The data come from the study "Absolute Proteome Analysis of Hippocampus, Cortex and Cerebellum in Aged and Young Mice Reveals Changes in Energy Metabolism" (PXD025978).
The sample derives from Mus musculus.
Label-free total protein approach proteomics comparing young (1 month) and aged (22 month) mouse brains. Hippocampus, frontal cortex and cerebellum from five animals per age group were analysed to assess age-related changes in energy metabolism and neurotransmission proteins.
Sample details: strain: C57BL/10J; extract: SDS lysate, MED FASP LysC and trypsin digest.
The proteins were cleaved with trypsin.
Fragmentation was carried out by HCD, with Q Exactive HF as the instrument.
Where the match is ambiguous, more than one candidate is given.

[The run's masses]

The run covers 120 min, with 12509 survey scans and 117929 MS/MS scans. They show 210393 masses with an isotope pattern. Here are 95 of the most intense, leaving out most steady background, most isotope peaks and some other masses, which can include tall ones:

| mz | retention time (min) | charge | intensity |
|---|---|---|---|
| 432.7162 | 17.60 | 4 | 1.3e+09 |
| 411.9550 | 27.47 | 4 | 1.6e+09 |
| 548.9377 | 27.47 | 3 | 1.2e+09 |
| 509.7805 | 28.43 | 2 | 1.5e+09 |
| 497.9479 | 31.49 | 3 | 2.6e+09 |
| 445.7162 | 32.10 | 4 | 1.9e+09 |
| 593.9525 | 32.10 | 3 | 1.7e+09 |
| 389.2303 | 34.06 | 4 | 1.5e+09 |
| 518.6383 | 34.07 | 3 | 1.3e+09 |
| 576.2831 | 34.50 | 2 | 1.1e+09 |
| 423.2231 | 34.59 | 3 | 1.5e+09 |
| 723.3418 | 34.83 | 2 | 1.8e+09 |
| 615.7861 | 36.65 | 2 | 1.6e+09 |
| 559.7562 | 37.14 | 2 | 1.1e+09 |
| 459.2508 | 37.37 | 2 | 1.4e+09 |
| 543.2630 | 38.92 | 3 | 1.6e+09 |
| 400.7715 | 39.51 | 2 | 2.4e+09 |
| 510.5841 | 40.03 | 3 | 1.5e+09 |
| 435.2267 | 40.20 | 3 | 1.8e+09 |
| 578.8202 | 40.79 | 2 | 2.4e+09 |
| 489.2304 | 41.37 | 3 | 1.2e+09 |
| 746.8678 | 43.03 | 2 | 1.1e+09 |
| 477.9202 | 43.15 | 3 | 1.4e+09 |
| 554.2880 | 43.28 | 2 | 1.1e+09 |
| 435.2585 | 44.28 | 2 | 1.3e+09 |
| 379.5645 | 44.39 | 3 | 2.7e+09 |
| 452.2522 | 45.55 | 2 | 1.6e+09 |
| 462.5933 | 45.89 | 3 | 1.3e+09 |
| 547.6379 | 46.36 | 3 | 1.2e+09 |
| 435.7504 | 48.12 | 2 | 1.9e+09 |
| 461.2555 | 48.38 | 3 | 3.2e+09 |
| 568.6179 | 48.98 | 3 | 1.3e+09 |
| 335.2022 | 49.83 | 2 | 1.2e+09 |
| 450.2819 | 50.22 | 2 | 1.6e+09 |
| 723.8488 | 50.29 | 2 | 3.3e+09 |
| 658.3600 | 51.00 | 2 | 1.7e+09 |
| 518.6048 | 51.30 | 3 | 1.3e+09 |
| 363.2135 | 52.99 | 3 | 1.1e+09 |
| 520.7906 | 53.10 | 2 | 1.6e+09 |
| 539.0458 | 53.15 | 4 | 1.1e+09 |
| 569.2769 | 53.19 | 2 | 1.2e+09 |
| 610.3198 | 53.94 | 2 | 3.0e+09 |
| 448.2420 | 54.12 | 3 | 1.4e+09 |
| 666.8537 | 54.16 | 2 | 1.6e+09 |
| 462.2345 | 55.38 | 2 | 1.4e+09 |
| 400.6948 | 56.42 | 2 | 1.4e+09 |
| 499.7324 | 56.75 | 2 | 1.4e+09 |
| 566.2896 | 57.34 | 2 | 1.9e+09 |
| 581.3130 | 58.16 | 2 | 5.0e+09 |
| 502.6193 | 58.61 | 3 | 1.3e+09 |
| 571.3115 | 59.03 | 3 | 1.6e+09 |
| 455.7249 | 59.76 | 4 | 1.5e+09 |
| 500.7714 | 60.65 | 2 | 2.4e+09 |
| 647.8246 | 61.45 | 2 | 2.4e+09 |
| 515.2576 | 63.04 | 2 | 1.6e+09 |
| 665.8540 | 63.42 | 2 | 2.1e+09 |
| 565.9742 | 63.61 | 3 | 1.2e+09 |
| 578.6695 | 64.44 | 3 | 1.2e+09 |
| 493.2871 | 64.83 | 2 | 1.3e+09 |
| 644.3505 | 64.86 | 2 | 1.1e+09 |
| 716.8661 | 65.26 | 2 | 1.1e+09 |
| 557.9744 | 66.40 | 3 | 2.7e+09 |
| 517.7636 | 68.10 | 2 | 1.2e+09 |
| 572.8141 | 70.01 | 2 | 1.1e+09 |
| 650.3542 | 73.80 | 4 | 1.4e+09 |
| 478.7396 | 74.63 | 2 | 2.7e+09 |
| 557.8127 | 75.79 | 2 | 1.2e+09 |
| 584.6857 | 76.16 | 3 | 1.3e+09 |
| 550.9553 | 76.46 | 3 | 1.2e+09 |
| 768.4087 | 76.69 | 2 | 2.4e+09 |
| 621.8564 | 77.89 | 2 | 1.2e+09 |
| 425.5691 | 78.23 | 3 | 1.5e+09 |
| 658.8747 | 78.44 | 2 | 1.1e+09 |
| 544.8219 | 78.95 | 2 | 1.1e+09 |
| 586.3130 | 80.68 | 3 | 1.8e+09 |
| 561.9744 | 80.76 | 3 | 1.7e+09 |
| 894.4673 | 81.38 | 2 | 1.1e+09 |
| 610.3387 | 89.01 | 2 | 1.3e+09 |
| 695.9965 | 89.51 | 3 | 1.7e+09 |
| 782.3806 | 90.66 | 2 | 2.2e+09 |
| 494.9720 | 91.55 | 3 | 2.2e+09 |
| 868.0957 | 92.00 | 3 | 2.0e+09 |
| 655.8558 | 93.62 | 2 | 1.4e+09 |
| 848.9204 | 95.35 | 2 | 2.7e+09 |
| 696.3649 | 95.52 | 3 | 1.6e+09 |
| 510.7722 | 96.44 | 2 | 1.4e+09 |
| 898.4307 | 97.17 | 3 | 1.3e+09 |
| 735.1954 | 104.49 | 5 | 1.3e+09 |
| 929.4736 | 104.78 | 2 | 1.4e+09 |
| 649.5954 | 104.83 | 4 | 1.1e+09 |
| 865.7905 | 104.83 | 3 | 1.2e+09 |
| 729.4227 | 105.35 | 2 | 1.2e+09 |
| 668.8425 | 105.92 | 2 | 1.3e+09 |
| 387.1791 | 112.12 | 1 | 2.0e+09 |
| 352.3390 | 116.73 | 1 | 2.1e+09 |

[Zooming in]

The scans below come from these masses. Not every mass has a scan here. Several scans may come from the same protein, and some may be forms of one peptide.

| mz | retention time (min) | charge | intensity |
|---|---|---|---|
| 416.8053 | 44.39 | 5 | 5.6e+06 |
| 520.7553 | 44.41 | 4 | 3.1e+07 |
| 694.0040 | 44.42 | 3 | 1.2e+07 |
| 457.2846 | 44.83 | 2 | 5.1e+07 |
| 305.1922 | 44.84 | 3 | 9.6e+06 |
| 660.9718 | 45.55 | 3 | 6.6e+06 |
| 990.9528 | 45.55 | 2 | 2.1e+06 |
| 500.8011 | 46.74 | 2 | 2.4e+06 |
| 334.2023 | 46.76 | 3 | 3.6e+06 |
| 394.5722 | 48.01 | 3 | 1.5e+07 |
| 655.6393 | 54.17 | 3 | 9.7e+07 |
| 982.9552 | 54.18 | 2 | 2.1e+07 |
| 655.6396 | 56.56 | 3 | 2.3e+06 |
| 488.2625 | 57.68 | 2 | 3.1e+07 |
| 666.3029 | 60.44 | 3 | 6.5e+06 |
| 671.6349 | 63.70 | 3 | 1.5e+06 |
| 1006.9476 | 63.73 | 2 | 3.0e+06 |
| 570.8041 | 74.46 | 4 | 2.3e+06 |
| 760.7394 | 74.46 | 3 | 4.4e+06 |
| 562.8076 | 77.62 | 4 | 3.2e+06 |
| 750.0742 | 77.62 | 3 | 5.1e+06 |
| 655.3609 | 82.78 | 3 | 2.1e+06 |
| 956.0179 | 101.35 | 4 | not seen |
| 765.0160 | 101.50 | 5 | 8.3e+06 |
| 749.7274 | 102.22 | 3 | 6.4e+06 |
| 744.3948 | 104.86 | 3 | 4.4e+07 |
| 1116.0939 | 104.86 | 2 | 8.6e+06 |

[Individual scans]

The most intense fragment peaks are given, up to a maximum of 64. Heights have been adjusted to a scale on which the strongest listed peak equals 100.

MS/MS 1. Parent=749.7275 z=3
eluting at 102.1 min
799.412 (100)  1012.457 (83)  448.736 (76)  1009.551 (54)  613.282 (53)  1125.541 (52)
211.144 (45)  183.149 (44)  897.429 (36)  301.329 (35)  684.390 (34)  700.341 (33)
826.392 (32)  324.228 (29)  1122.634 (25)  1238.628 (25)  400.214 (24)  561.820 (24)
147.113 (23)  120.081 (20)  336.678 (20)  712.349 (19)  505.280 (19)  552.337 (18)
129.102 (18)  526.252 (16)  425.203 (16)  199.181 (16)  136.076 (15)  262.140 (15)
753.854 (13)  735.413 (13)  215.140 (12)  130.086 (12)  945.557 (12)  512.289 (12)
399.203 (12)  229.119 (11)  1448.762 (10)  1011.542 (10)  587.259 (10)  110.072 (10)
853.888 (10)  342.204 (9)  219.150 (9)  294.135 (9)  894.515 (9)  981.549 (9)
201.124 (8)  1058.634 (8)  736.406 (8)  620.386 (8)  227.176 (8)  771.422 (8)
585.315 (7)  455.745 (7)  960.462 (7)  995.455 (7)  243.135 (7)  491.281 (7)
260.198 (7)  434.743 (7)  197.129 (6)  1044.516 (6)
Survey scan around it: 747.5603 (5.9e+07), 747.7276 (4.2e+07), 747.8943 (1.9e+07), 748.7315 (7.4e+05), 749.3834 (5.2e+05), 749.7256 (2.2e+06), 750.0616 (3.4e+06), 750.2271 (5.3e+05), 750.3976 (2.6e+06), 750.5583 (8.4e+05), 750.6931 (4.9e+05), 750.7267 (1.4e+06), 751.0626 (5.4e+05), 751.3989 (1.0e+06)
Fragment ions: 147.113 y1; 262.140 y2; 425.203 y3; 526.252 y4; 613.282 y5; 712.349 y6; 826.392 y7; 897.429 y8; 1012.457 y9; 1125.541 y10; 1238.628 y11; 1448.762 y13; 587.259 b5; 294.135 b5^2+; 700.341 b6; 799.412 b7; 400.214 b7^2+; 448.736 b8^2+; 1009.551 b9; 505.280 b9^2+; 1122.634 b10; 561.820 b10^2+; 129.102 y1-H2O; 130.086 y1-NH3; 735.413 b7-CH4SO; 945.557 b9-CH4SO; 1058.634 b10-CH4SO; 771.422 a7; 981.549 a9; 183.149 int. PI-CO; 197.129 int. VP; 199.181 int. IL-CO; 201.124 int. LD-CO; 211.144 int. PI; 227.176 int. IL; 229.119 int. LD; 324.228 int. PIL; 342.204 int. LLD; 552.337 int. PILLD; 585.315 int. PM[Oxidation]RAI; 684.390 int. PM[Oxidation]RAIV; 136.076 Y immonium
ID: DPM[Oxidation]RAIVPILLDANVSTYDK, probability 0.99

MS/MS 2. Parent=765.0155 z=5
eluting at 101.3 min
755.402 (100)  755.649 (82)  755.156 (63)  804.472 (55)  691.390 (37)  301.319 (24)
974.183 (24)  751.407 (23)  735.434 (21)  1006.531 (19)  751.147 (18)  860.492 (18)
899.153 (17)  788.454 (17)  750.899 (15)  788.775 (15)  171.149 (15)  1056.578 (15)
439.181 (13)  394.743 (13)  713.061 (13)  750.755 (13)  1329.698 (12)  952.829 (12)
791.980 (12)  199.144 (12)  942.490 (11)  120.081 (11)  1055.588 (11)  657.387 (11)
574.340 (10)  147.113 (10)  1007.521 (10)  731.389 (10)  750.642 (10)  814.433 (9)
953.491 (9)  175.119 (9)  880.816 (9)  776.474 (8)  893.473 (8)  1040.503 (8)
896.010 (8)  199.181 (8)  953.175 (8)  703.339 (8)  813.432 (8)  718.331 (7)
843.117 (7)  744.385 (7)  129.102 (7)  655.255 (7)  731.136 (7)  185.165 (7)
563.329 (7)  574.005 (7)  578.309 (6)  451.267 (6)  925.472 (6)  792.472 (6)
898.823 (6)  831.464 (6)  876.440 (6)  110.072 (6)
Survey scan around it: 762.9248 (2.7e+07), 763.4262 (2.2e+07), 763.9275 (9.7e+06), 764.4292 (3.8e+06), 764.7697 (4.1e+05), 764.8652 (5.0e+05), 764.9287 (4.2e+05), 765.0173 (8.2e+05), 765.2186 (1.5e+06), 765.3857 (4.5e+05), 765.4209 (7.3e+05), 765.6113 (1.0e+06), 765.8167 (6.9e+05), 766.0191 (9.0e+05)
Fragment ions: 175.119 y1; 394.743 y6^2+; 657.387 y11^2+; 735.434 y13^2+; 791.980 y14^2+; 574.005 y15^3+; 713.061 y19^3+; 750.755 y20^3+; 788.454 y21^3+; 831.464 y22^3+; 898.823 y24^3+; 974.183 y26^3+; 1006.531 y27^3+; 563.329 b5; 691.390 b6; 804.472 b7; 451.267 b8^2+; 893.473 b16^2+; 199.181 a2; 776.474 a7; 439.181 int. PPED; 655.255 int. PPEDSE; 110.072 H immonium; 574.340 y15^3+ 13C; 899.153 y24^3+ 13C
ID: LIQHAQIPPEDSEIITNMAHLGVPIVTDSTLRRR, probability 0.99

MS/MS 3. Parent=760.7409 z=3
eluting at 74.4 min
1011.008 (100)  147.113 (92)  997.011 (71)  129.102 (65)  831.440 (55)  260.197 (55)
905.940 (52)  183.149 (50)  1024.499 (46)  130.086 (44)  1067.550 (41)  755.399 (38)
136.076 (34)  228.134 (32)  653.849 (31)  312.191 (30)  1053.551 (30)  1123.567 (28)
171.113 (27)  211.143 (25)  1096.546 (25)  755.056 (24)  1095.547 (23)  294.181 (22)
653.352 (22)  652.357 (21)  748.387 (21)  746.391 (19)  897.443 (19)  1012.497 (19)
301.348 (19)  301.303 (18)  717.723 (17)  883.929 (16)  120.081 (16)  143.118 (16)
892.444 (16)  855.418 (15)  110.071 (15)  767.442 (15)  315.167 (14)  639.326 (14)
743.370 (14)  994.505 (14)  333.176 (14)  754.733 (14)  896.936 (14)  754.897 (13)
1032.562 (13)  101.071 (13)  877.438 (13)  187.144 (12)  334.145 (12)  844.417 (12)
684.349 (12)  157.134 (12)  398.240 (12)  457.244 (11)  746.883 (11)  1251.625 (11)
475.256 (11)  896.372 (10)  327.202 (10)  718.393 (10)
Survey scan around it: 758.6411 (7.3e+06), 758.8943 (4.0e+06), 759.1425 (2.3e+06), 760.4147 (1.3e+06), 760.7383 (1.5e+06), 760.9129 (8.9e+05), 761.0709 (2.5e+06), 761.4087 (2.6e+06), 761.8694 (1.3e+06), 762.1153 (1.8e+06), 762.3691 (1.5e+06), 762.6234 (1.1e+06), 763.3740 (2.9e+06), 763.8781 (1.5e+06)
Fragment ions: 147.113 y1; 260.197 y2; 187.144 y3^2+; 717.723 y17^3+; 743.370 b6; 844.417 b7; 855.418 b13^2+; 905.940 b14^2+; 1011.008 b16^2+; 1067.550 b17^2+; 129.102 y1-H2O; 130.086 y1-NH3; 896.936 b14-H2O^2+; 754.733 precursor-H2O^3+; 755.056 precursor-NH3^3+; 294.181 int. TPI-H2O; 312.191 int. TPI; 101.071 Q immonium; 136.076 Y immonium; 897.443 b14-H2O^2+ 13C
ID: ERISEQTYQLSRW[Dioxidation]TPIIK, probability 0.35

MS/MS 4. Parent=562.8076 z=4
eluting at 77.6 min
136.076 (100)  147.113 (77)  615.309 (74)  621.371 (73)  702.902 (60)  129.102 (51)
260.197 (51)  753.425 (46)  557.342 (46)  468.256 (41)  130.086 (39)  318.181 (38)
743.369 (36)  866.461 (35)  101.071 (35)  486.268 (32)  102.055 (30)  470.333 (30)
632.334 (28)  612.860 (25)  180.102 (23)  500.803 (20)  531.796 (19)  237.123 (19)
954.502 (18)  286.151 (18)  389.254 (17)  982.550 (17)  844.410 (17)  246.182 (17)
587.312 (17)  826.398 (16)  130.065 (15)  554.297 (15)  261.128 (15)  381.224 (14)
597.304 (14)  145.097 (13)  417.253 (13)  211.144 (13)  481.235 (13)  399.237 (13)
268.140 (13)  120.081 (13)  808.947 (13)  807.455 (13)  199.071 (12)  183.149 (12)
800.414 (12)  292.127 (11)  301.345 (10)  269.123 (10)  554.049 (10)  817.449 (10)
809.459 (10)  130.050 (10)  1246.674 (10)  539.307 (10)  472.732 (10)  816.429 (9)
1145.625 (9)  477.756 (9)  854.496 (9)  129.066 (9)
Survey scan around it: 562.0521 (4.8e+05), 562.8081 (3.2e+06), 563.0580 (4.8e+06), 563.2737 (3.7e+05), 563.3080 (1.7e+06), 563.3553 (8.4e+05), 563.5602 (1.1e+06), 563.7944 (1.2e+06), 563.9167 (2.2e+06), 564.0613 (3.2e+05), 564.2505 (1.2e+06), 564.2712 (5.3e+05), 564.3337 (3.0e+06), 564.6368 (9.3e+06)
Fragment ions: 147.113 y1; 260.197 y2; 470.333 y4; 500.803 y8^2+; 557.342 y9^2+; 621.371 y10^2+; 702.902 y11^2+; 753.425 y12^2+; 817.449 y13^2+; 286.151 b2; 399.237 b3; 486.268 b4; 615.309 b5; 743.369 b6; 844.410 b7; 129.102 y1-H2O; 130.086 y1-NH3; 612.860 y10-NH3^2+; 808.947 y13-NH3^2+; 268.140 b2-H2O; 269.123 b2-NH3; 381.224 b3-H2O; 468.256 b4-H2O; 597.304 b5-H2O; 826.398 b7-H2O; 102.055 a1; 587.312 a5; 183.149 int. PI-CO; 211.144 int. PI; 292.127 int. YQ; 101.071 Q immonium; 136.076 Y immonium
ID: ERISEQTYQLSRWTPIIK, probability 0.99

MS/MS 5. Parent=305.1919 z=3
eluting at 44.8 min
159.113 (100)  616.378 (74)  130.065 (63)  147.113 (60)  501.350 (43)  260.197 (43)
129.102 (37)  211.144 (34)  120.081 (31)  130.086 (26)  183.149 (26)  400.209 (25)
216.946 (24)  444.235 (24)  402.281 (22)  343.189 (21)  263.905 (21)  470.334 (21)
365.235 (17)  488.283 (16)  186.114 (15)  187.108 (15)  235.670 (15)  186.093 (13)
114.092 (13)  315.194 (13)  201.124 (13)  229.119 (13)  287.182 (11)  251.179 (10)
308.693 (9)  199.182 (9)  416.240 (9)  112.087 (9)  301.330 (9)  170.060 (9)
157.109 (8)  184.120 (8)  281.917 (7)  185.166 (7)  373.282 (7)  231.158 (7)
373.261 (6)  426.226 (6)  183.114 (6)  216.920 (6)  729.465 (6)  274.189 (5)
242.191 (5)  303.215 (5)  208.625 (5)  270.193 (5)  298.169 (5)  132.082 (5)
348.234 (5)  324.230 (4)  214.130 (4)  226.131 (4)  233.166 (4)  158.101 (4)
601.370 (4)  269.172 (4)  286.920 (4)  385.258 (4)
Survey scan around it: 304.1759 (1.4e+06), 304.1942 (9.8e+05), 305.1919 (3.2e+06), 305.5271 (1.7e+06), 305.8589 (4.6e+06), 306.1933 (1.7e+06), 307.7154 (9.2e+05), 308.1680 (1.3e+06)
Relative to scan 4, the neutral mass is about 1334.65 Da lighter. Shared peaks include that scan's y1, y2 and y4.
Fragment ions: 147.113 y1; 260.197 y2; 373.282 y3; 470.334 y4; 235.670 y4^2+; 343.189 b2; 444.235 b3; 129.102 y1-H2O; 130.086 y1-NH3; 426.226 b3-H2O; 315.194 a2; 416.240 a3; 324.230 int. PII; 112.087 R-NH3 immonium
ID: RWTPIIK, probability 0.99

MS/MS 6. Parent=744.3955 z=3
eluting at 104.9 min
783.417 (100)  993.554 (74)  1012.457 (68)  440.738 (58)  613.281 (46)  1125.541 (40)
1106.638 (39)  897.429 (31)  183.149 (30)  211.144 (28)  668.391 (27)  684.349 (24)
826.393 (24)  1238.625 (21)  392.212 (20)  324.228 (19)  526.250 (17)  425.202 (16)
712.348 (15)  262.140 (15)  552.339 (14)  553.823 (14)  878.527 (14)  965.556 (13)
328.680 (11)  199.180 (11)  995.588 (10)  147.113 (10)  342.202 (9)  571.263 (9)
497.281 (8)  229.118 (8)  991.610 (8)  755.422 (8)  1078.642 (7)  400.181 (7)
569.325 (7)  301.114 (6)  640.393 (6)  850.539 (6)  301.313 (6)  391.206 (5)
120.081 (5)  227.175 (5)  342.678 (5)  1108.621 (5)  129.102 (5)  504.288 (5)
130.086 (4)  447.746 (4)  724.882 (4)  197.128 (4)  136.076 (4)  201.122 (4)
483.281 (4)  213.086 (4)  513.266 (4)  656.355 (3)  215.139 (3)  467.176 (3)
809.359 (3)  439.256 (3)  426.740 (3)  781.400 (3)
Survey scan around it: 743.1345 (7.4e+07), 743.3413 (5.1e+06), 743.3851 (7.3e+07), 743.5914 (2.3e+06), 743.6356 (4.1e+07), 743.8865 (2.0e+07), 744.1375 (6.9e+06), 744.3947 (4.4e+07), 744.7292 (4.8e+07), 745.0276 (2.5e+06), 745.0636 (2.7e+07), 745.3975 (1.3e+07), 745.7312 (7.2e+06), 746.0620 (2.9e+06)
Compared with scan 1, this peptide measures about 16.00 Da lighter. The peaks in common include that scan's y4, y5, y6, y7, y8, y9, y10 and y11. Shifted by that mass, divided by the ion's charge: that scan's b5 to 571.263, b6 to 684.349, b7 to 783.417, b7^2+ to 392.212, b8^2+ to 440.738.
Fragment ions: 147.113 y1; 262.140 y2; 425.202 y3; 526.250 y4; 613.281 y5; 712.348 y6; 826.393 y7; 897.429 y8; 1012.457 y9; 1125.541 y10; 1238.625 y11; 724.882 y13^2+; 213.086 b2; 571.263 b5; 684.349 b6; 342.678 b6^2+; 783.417 b7; 392.212 b7^2+; 440.738 b8^2+; 993.554 b9; 497.281 b9^2+; 1106.638 b10; 553.823 b10^2+; 129.102 y1-H2O; 130.086 y1-NH3; 809.359 y7-NH3; 656.355 a6; 755.422 a7; 965.556 a9; 1078.642 a10; 183.149 int. PI-CO; 197.128 int. VP; 199.180 int. IL-CO; 201.122 int. LD-CO; 211.144 int. PI; 227.175 int. IL; 229.118 int. LD; 301.114 int. DAN; 324.228 int. PIL; 342.202 int. LLD; 400.181 int. DANV; 467.176 int. STYD; 552.339 int. PILLD; 569.325 int. PMRAI; 668.391 int. PMRAIV; 136.076 Y immonium
ID: DPMRAIVPILLDANVSTYDK, probability 0.99

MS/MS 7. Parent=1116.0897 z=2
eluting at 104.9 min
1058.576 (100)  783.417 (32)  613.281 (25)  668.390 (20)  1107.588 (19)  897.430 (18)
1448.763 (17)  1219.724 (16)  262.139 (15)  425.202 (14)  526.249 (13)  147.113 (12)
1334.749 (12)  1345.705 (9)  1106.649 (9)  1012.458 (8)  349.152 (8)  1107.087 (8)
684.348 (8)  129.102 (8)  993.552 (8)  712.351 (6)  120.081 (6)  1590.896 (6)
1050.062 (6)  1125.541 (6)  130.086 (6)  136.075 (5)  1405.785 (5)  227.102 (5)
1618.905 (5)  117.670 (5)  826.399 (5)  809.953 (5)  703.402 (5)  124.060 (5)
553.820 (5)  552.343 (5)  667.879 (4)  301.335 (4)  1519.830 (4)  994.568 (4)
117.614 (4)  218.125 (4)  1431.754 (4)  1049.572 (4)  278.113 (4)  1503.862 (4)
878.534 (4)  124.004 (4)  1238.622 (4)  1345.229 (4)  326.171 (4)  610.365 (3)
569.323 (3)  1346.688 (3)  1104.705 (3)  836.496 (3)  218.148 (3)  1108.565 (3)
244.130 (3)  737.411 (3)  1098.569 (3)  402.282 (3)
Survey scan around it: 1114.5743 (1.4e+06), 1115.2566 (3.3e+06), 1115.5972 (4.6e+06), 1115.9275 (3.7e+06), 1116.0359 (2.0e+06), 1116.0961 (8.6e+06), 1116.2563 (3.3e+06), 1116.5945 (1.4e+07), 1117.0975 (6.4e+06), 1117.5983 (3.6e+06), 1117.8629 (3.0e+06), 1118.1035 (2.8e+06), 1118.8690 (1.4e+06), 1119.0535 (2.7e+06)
The same neutral mass as scan 6, in a different charge state and at about the same time. Recurring here: scan 6's y4, y5, y6, y7, y8, y9, y10 and y11.
Fragment ions: 147.113 y1; 262.139 y2; 425.202 y3; 526.249 y4; 613.281 y5; 712.351 y6; 826.399 y7; 897.430 y8; 1012.458 y9; 1125.541 y10; 1238.622 y11; 1448.763 y13; 1058.576 y19^2+; 684.348 b6; 783.417 b7; 993.552 b9; 553.820 b10^2+; 1219.724 b11; 610.365 b11^2+; 1334.749 b12; 667.879 b12^2+; 1405.785 b13; 703.402 b13^2+; 1519.830 b14; 1618.905 b15; 809.953 b15^2+; 129.102 y1-H2O; 130.086 y1-NH3; 244.130 y2-H2O; 1049.572 y19-H2O^2+; 1050.062 y19-NH3^2+; 1590.896 a15; 1107.087 precursor-H2O^2+; 569.323 int. PMRAI; 668.390 int. PMRAIV; 136.075 Y immonium; 1107.588 precursor-H2O^2+ 13C
ID: DPMRAIVPILLDANVSTYDK, probability 0.99

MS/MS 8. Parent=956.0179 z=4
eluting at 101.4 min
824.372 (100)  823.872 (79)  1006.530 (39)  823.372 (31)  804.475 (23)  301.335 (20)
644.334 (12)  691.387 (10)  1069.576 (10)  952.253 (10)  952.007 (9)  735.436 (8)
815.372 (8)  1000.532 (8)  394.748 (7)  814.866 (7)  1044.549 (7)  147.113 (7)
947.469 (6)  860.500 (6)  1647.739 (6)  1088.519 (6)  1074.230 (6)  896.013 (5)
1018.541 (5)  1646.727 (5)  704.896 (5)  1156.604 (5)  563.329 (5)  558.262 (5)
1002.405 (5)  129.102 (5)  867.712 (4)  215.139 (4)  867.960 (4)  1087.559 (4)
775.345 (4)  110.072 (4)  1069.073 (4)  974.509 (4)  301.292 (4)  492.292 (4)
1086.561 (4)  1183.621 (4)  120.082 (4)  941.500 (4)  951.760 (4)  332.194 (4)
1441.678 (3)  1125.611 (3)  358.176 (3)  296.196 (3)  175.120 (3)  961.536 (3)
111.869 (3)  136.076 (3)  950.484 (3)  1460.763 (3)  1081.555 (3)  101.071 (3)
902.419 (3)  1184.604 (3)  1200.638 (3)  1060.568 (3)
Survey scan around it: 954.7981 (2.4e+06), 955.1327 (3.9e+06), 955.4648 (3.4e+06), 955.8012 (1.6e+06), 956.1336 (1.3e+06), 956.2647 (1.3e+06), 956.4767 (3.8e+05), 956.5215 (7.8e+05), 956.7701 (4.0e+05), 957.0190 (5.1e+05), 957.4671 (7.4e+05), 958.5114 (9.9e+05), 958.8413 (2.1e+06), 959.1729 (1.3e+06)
Same neutral mass as scan 2, at another charge and at about the same time. Shared peaks include that scan's b5, b6, b7, y1, y6^2+, y13^2+ and y27^3+.
Fragment ions: 175.120 y1; 394.748 y6^2+; 735.436 y13^2+; 860.500 y15^2+; 896.013 y16^2+; 961.536 y17^2+; 1069.073 y19^2+; 1125.611 y20^2+; 1460.763 y26^2+; 1006.530 y27^3+; 492.292 b4; 563.329 b5; 691.387 b6; 804.475 b7; 950.484 b17^2+; 1060.568 y19-NH3^2+; 1441.678 b13-NH3; 941.500 b17-H2O^2+; 951.760 precursor-NH3^4+; 101.071 Q immonium; 110.072 H immonium; 952.007 precursor-NH3^4+ 13C; 952.253 precursor-NH3^4+ 13C2; 1069.576 y19^2+ 13C
ID: LIQHAQIPPEDSEIITNMAHLGVPIVTDSTLRRR, probability 0.90

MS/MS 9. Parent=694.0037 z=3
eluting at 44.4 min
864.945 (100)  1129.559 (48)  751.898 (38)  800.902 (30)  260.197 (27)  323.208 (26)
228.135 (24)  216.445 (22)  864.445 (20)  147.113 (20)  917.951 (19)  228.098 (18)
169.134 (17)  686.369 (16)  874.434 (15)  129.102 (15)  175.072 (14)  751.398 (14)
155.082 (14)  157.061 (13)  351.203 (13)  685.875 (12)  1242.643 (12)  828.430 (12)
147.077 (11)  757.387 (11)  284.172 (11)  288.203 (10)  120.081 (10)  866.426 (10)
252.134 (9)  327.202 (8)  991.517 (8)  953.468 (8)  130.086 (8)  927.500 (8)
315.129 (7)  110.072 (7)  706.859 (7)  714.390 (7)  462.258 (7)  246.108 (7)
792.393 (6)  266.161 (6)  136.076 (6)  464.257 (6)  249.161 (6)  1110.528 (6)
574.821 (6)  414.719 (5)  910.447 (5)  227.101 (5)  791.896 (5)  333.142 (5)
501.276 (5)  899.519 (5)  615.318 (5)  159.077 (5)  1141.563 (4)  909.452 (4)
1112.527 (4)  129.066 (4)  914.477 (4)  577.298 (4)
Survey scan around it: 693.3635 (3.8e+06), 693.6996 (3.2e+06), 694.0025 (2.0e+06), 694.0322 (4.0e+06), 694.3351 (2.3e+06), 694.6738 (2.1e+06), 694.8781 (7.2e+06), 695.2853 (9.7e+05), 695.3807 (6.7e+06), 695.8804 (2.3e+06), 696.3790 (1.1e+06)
Fragment ions: 147.113 y1; 284.172 y2; 1141.563 y9; 706.859 y12^2+; 757.387 y13^2+; 800.902 y14^2+; 874.434 y15^2+; 917.951 y16^2+; 953.468 y17^2+; 175.072 b2; 246.108 b3; 333.142 b4; 129.102 y1-H2O; 130.086 y1-NH3; 266.161 y2-H2O; 791.896 y14-H2O^2+; 792.393 y14-NH3^2+; 157.061 b2-H2O; 228.098 b3-H2O; 315.129 b4-H2O; 147.077 a2; 110.072 H immonium; 120.081 F immonium; 136.076 Y immonium
ID: SSASFSTTAVSARYGHWHK, probability 0.99
Likely also present: RSTGVNVNVSDLK, charge 2, m/z 694.88; its peaks: 260.197 y2; 462.258 y4; 501.276 b5; 615.318 b6; 714.390 b7; 828.430 b8; 927.500 b9; 1129.559 b11; 1242.643 b12

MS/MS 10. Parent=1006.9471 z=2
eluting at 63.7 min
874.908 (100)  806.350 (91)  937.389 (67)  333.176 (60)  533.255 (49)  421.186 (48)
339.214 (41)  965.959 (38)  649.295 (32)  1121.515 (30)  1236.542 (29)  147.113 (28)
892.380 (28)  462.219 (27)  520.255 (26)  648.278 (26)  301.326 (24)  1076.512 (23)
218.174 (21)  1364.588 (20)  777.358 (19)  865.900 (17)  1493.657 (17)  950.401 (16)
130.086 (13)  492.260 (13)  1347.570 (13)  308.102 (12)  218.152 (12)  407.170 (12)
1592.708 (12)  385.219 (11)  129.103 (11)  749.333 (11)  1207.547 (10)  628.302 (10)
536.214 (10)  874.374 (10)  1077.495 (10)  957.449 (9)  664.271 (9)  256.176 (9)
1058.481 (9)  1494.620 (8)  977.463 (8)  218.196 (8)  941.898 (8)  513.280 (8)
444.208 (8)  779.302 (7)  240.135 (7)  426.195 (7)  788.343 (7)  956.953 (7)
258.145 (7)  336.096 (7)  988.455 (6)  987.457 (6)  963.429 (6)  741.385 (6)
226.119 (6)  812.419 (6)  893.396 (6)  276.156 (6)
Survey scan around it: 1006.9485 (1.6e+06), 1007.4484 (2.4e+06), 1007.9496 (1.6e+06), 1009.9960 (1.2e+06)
Fragment ions: 147.113 y1; 276.156 y2; 333.176 y3; 462.219 y4; 533.255 y5; 648.278 y6; 749.333 y7; 806.350 y8; 937.389 y9; 1121.515 y11; 1236.542 y12; 1364.588 y13; 1493.657 y14; 1592.708 y15; 874.908 y16^2+; 950.401 y17^2+; 421.186 b3; 520.255 b4; 649.295 b5; 777.358 b6; 892.380 b7; 1076.512 b9; 1207.547 b10; 129.103 y1-H2O; 130.086 y1-NH3; 258.145 y2-H2O; 444.208 y4-H2O; 788.343 y8-H2O; 1347.570 y13-NH3; 865.900 y16-H2O^2+; 941.898 y17-NH3^2+; 874.374 b7-H2O; 987.457 b8-H2O; 1058.481 b9-H2O; 492.260 a4; 256.176 int. RV; 308.102 int. C[Trioxidation]R; 385.219 int. RVE; 407.170 int. C[Trioxidation]RV; 513.280 int. RVEQ; 536.214 int. C[Trioxidation]RVE; 988.455 b8-H2O 13C
ID: LC[Trioxidation]RVEQDLAMGTDAEGEK, probability 0.90

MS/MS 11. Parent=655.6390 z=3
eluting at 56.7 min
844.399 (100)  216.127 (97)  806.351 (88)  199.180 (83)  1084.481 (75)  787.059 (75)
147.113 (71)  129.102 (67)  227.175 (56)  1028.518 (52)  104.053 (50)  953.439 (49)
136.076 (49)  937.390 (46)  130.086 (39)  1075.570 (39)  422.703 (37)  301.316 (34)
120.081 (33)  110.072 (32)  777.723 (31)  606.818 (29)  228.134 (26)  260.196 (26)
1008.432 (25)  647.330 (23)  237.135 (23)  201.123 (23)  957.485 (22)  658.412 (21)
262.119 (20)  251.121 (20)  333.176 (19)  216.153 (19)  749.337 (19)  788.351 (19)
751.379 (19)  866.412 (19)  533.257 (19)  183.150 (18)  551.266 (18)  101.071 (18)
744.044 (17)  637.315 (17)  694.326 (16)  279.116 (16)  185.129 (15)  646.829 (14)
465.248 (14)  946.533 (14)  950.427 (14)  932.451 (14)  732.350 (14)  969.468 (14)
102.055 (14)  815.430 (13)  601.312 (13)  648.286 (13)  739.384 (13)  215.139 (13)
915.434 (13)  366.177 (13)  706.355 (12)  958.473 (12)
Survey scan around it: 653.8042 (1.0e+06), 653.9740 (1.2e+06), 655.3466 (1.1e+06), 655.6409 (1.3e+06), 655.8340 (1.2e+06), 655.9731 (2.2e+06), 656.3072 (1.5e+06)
Relative to scan 10, this peptide measures about 47.98 Da lighter. Shared peaks include that scan's y1, y3, y5, y6, y7, y8 and y9. Moved by the same mass: that scan's b5 to 601.312, b7 to 844.399, b9 to 1028.518.
Fragment ions: 147.113 y1; 333.176 y3; 533.257 y5; 648.286 y6; 749.337 y7; 806.351 y8; 937.390 y9; 1008.432 y10; 601.312 b5; 844.399 b7; 422.703 b7^2+; 957.485 b8; 1028.518 b9; 129.102 y1-H2O; 130.086 y1-NH3; 788.351 y8-H2O; 101.071 Q immonium; 102.055 E immonium; 104.053 M immonium
ID: LCRVEQDLAMGTDAEGEK, probability 0.99

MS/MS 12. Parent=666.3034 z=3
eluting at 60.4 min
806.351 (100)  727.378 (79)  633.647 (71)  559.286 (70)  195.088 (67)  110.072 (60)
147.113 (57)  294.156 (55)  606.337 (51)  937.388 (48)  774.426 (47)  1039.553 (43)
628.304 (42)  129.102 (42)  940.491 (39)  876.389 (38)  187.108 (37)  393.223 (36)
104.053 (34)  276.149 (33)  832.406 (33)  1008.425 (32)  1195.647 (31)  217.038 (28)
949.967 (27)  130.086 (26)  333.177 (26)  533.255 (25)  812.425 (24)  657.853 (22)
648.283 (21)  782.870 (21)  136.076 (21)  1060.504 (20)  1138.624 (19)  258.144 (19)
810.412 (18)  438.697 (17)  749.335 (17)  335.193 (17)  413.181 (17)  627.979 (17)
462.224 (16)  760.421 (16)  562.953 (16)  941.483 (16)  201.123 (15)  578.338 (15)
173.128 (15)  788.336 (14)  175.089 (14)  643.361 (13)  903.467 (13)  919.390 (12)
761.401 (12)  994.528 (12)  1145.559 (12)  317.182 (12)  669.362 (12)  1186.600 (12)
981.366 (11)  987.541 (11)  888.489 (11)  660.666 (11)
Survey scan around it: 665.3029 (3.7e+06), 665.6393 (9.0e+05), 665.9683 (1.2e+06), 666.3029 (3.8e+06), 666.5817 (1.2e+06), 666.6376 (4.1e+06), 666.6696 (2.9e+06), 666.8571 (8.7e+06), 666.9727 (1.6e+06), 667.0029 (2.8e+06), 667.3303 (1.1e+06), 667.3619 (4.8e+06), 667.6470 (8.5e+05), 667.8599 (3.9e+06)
Compared with scan 11, this peptide measures about 31.99 Da heavier. The peaks in common include scan 11's y1, y3, y5, y6, y7, y8, y9 and y10. Shifted by that mass, divided by the ion's charge: that scan's b7 to 876.389, b7^2+ to 438.697, b9 to 1060.504.
Fragment ions: 147.113 y1; 333.177 y3; 462.224 y4; 533.255 y5; 648.283 y6; 749.335 y7; 806.351 y8; 937.388 y9; 1008.425 y10; 876.389 b7; 438.697 b7^2+; 1060.504 b9; 129.102 y1-H2O; 130.086 y1-NH3; 258.144 y2-H2O; 788.336 y8-H2O; 919.390 y9-H2O; 104.053 M immonium
ID: LC[Dioxidation]RVEQDLAMGTDAEGEK, probability 0.80

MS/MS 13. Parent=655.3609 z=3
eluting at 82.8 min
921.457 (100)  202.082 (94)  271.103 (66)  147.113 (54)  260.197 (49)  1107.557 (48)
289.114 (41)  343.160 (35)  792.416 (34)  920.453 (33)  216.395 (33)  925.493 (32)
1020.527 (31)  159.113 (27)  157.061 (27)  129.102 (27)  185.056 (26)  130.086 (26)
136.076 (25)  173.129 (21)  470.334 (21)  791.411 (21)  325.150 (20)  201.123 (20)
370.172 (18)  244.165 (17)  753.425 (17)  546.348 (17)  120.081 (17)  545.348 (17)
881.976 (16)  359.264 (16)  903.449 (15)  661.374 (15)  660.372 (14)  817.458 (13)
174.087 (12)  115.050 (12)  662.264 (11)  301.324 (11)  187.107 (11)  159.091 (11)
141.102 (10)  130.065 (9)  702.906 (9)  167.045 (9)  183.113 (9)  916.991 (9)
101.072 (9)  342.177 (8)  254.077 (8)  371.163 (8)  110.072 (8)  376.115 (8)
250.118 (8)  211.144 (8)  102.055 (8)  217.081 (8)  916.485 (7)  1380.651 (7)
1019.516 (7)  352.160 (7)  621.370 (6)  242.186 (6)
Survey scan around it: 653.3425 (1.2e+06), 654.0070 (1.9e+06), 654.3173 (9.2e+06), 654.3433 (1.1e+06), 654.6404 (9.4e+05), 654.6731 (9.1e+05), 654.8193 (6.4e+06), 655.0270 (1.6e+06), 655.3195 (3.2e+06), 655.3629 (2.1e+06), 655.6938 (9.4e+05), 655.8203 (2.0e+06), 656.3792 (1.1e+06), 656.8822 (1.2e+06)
Fragment ions: 147.113 y1; 260.197 y2; 470.334 y4; 621.370 y10^2+; 702.906 y11^2+; 753.425 y12^2+; 817.458 y13^2+; 881.976 y14^2+; 925.493 y15^2+; 201.123 b2; 129.102 y1-H2O; 130.086 y1-NH3; 242.186 y2-H2O; 916.485 y15-H2O^2+; 183.113 b2-H2O; 173.129 a2; 101.072 Q immonium; 102.055 E immonium; 136.076 Y immonium; 159.091 W immonium; 916.991 y15-H2O^2+ 13C
ID: ISEQTYQLSRWTPIIK with an M+1 precursor, probability 0.99

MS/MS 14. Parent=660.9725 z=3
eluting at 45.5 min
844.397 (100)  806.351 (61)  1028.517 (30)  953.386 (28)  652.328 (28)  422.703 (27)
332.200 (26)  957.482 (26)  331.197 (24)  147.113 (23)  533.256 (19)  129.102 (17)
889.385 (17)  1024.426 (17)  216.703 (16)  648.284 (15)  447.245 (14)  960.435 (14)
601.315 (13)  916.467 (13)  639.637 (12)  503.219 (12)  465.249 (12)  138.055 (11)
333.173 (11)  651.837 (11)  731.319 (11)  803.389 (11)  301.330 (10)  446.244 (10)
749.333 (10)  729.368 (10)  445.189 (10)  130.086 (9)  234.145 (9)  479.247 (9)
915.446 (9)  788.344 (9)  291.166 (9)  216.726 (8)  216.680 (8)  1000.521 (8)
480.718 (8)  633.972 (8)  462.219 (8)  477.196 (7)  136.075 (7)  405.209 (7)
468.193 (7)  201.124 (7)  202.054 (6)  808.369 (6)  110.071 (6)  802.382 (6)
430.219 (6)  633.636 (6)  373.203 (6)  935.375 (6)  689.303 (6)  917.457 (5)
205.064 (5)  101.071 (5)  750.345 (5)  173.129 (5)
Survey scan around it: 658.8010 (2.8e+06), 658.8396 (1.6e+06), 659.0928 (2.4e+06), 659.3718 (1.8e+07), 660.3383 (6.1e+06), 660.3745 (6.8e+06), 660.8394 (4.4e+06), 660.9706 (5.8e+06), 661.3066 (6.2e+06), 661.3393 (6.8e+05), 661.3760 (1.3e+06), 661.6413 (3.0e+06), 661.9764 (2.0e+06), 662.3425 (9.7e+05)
Against scan 11, this peptide measures about 16.00 Da heavier. Shared peaks include scan 11's b8, b9, y1, y3, y5, y6, y7 and y8. Shifted by that mass: that scan's y9 to 953.386, y10 to 1024.426.
Fragment ions: 147.113 y1; 333.173 y3; 462.219 y4; 533.256 y5; 648.284 y6; 749.333 y7; 806.351 y8; 953.386 y9; 477.196 y9^2+; 1024.426 y10; 373.203 b3; 601.315 b5; 729.368 b6; 844.397 b7; 422.703 b7^2+; 957.482 b8; 479.247 b8^2+; 1028.517 b9; 129.102 y1-H2O; 130.086 y1-NH3; 445.189 y4-NH3; 731.319 y7-H2O; 788.344 y8-H2O; 889.385 y9-CH4SO; 935.375 y9-H2O; 468.193 y9-H2O^2+; 1000.521 a9; 639.637 precursor-CH4SO^3+; 205.064 int. M[Oxidation]G; 101.071 Q immonium
ID: LCRVEQDLAM[Oxidation]GTDAEGEK, probability 0.99
Likely also present: RSGSDWILNGSK, charge 2, m/z 660.34; its peaks: 234.145 y2; 291.166 y3; 405.209 y4; 503.219 b5; 689.303 b6; 802.382 b7

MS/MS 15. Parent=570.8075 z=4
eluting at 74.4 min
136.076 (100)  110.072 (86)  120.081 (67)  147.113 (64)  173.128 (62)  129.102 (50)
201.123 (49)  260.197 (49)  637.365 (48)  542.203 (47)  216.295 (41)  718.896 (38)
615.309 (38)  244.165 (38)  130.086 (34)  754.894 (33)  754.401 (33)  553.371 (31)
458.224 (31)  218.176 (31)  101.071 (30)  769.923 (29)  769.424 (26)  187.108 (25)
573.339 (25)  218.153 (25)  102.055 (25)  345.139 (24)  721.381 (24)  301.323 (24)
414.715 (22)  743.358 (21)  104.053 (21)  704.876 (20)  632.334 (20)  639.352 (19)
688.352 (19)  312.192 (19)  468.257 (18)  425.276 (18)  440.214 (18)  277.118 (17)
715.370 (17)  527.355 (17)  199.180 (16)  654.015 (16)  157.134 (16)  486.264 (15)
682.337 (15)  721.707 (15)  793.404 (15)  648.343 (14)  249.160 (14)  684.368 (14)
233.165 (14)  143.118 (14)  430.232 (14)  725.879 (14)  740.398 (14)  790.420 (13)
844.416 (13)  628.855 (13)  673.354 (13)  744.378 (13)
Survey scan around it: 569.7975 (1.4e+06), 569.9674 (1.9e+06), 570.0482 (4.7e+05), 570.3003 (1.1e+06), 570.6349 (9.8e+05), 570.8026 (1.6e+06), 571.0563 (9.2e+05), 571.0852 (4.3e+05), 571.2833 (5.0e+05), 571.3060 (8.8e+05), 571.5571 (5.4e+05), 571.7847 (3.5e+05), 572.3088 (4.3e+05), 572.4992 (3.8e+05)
Fragment ions: 147.113 y1; 260.197 y2; 573.339 y9^2+; 637.365 y10^2+; 718.896 y11^2+; 769.424 y12^2+; 486.264 b4; 615.309 b5; 743.358 b6; 844.416 b7; 129.102 y1-H2O; 130.086 y1-NH3; 553.371 y5-H2O; 628.855 y10-NH3^2+; 468.257 b4-H2O; 102.055 a1; 715.370 a6; 312.192 int. TPI; 345.139 int. SEQ; 425.276 int. TPII; 458.224 int. ISEQ; 101.071 Q immonium; 136.076 Y immonium; 769.923 y12^2+ 13C
ID: ERISEQTYQLSRW[Dioxidation]TPIIK, probability 0.35

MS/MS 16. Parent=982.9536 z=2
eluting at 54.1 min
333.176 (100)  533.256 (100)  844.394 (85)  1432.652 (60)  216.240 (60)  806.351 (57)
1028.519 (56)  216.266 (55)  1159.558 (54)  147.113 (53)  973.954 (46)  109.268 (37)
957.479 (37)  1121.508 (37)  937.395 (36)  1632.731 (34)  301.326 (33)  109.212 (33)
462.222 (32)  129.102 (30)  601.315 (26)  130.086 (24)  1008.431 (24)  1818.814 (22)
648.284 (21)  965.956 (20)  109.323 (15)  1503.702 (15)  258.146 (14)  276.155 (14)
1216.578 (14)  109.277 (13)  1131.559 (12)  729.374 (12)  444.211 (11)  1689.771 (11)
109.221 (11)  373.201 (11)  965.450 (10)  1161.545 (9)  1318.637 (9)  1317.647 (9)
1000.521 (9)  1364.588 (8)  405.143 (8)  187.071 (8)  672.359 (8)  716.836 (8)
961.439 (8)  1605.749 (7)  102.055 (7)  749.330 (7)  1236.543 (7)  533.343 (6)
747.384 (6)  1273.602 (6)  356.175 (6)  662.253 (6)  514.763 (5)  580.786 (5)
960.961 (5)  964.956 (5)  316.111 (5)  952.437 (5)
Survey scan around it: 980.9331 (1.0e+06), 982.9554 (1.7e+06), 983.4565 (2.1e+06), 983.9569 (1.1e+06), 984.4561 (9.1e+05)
Same neutral mass as scan 11, in a different charge state, but 3 min earlier. The peaks in common include that scan's y1, y3, y5, y6, y7, y8, y9 and y10.
Fragment ions: 147.113 y1; 276.155 y2; 333.176 y3; 462.222 y4; 533.256 y5; 648.284 y6; 749.330 y7; 806.351 y8; 937.395 y9; 1008.431 y10; 1121.508 y11; 1236.543 y12; 1364.588 y13; 373.201 b3; 601.315 b5; 729.374 b6; 844.394 b7; 957.479 b8; 1028.519 b9; 514.763 b9^2+; 1159.558 b10; 1216.578 b11; 1432.652 b13; 716.836 b13^2+; 1503.702 b14; 1632.731 b15; 1689.771 b16; 1818.814 b17; 129.102 y1-H2O; 130.086 y1-NH3; 258.146 y2-H2O; 444.211 y4-H2O; 356.175 b3-NH3; 1000.521 a9; 1131.559 a10; 973.954 precursor-H2O^2+; 187.071 int. DA; 316.111 int. DAE; 405.143 int. MGTD; 102.055 E immonium
ID: LCRVEQDLAMGTDAEGEK, probability 0.99

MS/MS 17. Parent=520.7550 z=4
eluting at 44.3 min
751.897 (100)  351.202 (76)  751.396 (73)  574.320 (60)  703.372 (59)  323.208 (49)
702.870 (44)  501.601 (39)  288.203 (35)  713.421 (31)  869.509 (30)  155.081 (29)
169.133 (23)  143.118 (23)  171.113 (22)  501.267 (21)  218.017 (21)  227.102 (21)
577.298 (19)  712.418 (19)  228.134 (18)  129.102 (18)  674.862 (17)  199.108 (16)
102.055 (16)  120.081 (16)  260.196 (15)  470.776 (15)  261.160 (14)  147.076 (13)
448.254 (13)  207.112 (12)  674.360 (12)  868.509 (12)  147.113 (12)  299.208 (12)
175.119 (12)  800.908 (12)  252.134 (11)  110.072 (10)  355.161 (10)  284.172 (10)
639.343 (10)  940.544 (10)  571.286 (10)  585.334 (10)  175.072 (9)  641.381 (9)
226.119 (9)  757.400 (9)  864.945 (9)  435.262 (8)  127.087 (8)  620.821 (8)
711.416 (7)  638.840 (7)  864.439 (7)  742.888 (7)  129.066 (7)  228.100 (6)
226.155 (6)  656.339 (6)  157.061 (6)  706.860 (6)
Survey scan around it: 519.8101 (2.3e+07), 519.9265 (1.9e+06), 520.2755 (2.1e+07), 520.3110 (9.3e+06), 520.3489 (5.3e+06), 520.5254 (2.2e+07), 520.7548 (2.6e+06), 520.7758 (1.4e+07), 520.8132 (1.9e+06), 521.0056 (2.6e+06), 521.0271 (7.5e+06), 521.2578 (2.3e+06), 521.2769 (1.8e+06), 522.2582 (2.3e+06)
The same neutral mass as scan 9, at another charge and at about the same time. Shared peaks include that scan's b2, y1, y2, y12^2+ and y14^2+.
Fragment ions: 147.113 y1; 284.172 y2; 571.286 y9^2+; 620.821 y10^2+; 656.339 y11^2+; 706.860 y12^2+; 800.908 y14^2+; 175.072 b2; 129.102 y1-H2O; 157.061 b2-H2O; 228.100 b3-H2O; 147.076 a2; 110.072 H immonium; 120.081 F immonium
ID: SSASFSTTAVSARYGHWHK, probability 0.90

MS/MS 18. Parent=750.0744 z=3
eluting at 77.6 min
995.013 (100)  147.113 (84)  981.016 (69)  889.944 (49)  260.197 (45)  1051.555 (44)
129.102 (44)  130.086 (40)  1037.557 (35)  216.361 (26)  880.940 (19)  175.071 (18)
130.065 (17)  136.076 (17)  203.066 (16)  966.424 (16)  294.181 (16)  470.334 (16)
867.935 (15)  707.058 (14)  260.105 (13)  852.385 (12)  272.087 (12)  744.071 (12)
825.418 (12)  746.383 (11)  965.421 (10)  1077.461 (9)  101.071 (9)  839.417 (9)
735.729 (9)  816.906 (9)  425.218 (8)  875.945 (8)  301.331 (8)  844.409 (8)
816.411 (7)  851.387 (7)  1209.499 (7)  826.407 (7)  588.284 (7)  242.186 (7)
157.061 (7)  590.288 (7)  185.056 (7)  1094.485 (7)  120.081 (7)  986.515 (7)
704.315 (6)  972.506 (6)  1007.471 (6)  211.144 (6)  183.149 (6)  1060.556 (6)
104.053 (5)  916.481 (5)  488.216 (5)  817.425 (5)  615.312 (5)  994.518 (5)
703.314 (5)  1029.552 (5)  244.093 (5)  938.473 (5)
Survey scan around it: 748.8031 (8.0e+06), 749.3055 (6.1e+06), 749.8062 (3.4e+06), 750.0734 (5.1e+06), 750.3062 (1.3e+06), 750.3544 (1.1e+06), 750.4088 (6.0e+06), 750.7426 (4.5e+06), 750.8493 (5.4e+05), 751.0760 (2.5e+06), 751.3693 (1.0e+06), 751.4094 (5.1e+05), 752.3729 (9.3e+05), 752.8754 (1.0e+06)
The same neutral mass as scan 4, in a different charge state and at about the same time. The peaks in common include that scan's b5, b7, y1, y2 and y4.
Fragment ions: 147.113 y1; 260.197 y2; 470.334 y4; 707.058 y17^3+; 615.312 b5; 844.409 b7; 1007.471 b8; 746.383 b12^2+; 839.417 b13^2+; 889.944 b14^2+; 938.473 b15^2+; 995.013 b16^2+; 1051.555 b17^2+; 129.102 y1-H2O; 130.086 y1-NH3; 242.186 y2-H2O; 916.481 y15-H2O^2+; 826.407 b7-H2O; 880.940 b14-H2O^2+; 744.071 precursor-H2O^3+; 183.149 int. PI-CO; 211.144 int. PI; 101.071 Q immonium; 136.076 Y immonium
ID: ERISEQTYQLSRWTPIIK, probability 0.99

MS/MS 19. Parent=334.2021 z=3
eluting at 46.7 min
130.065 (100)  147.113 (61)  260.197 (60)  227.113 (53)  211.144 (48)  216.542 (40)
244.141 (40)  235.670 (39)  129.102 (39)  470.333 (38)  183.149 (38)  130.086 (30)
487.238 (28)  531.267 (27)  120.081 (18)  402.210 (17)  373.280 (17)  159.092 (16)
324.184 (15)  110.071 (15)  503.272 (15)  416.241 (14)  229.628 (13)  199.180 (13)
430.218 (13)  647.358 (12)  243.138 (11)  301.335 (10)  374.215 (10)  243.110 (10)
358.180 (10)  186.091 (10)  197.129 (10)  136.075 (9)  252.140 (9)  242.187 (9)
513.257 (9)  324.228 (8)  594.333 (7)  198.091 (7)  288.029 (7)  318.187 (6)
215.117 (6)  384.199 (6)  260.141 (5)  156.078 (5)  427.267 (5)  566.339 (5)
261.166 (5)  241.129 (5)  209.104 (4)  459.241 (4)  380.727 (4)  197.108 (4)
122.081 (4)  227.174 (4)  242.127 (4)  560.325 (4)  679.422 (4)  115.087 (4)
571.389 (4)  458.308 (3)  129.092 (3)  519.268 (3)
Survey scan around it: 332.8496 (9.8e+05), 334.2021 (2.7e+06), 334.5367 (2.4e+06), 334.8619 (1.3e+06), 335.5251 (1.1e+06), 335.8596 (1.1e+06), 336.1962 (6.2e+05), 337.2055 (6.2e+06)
Relative to scan 5, this peptide measures about 87.03 Da heavier. The peaks in common include scan 5's y1, y2, y3, y4 and y4^2+. Shifted by that mass: that scan's b2 to 430.218 (b3 here), b3 to 531.267 (b4 here).
Fragment ions: 147.113 y1; 260.197 y2; 373.280 y3; 470.333 y4; 235.670 y4^2+; 244.141 b2; 430.218 b3; 531.267 b4; 129.102 y1-H2O; 130.086 y1-NH3; 242.187 y2-H2O; 227.113 b2-NH3; 513.257 b4-H2O; 503.272 a4; 324.228 int. PII; 159.092 W immonium
ID: SRWTPIIK, probability 0.99

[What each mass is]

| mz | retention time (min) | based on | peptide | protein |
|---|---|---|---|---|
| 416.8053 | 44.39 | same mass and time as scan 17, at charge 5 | SSASFSTTAVSARYGHWHK | Stxbp1 |
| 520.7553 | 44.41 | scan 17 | SSASFSTTAVSARYGHWHK | Stxbp1 |
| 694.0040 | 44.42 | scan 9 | SSASFSTTAVSARYGHWHK | Stxbp1 |
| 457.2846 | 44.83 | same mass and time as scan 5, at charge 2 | RWTPIIK | Stxbp1 |
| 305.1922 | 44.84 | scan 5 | RWTPIIK | Stxbp1 |
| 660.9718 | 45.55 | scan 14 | LCRVEQDLAM[Oxidation]GTDAEGEK | Stxbp1 |
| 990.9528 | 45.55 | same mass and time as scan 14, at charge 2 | LCRVEQDLAM[Oxidation]GTDAEGEK | Stxbp1 |
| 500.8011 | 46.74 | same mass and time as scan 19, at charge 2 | SRWTPIIK | Stxbp1 |
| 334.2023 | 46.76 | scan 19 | SRWTPIIK | Stxbp1 |
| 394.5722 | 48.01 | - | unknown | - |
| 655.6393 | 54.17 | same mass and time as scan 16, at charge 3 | LCRVEQDLAMGTDAEGEK | Stxbp1 |
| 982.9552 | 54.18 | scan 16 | LCRVEQDLAMGTDAEGEK | Stxbp1 |
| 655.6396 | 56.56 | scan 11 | LCRVEQDLAMGTDAEGEK | Stxbp1 |
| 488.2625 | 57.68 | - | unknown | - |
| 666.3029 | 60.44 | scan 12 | LC[Dioxidation]RVEQDLAMGTDAEGEK (uncertain) | Stxbp1, if the peptide is right |
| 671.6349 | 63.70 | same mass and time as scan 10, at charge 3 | LC[Trioxidation]RVEQDLAMGTDAEGEK | Stxbp1 |
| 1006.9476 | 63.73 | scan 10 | LC[Trioxidation]RVEQDLAMGTDAEGEK | Stxbp1 |
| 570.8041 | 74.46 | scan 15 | ERISEQTYQLSRW[Dioxidation]TPIIK (only a guess) | Stxbp1, if the peptide is right |
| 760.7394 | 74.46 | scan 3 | ERISEQTYQLSRW[Dioxidation]TPIIK (only a guess) | Stxbp1, if the peptide is right |
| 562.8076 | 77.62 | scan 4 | ERISEQTYQLSRWTPIIK | Stxbp1 |
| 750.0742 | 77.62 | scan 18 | ERISEQTYQLSRWTPIIK | Stxbp1 |
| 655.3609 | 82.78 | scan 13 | ISEQTYQLSRWTPIIK with an M+1 precursor | Stxbp1 |
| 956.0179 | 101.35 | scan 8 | LIQHAQIPPEDSEIITNMAHLGVPIVTDSTLRRR | Stxbp1 |
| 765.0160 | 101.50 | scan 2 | LIQHAQIPPEDSEIITNMAHLGVPIVTDSTLRRR | Stxbp1 |
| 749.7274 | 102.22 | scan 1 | DPM[Oxidation]RAIVPILLDANVSTYDK | Stxbp1 |
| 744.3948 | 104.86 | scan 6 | DPMRAIVPILLDANVSTYDK | Stxbp1 |
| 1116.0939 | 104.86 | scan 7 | DPMRAIVPILLDANVSTYDK | Stxbp1 |

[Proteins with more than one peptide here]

- Scans 1, 2, 4, 5, 6, 7, 8, 9, 10, 11, 13, 14, 16, 17, 18 and 19: 8 peptides of Syntaxin-binding protein 1 (Stxbp1, O08599). These scans cover residues 365-382, 385-404, 426-459, 466-483 and 506-524 of its 594 residues. Scans 3, 12 and 15 may belong here too.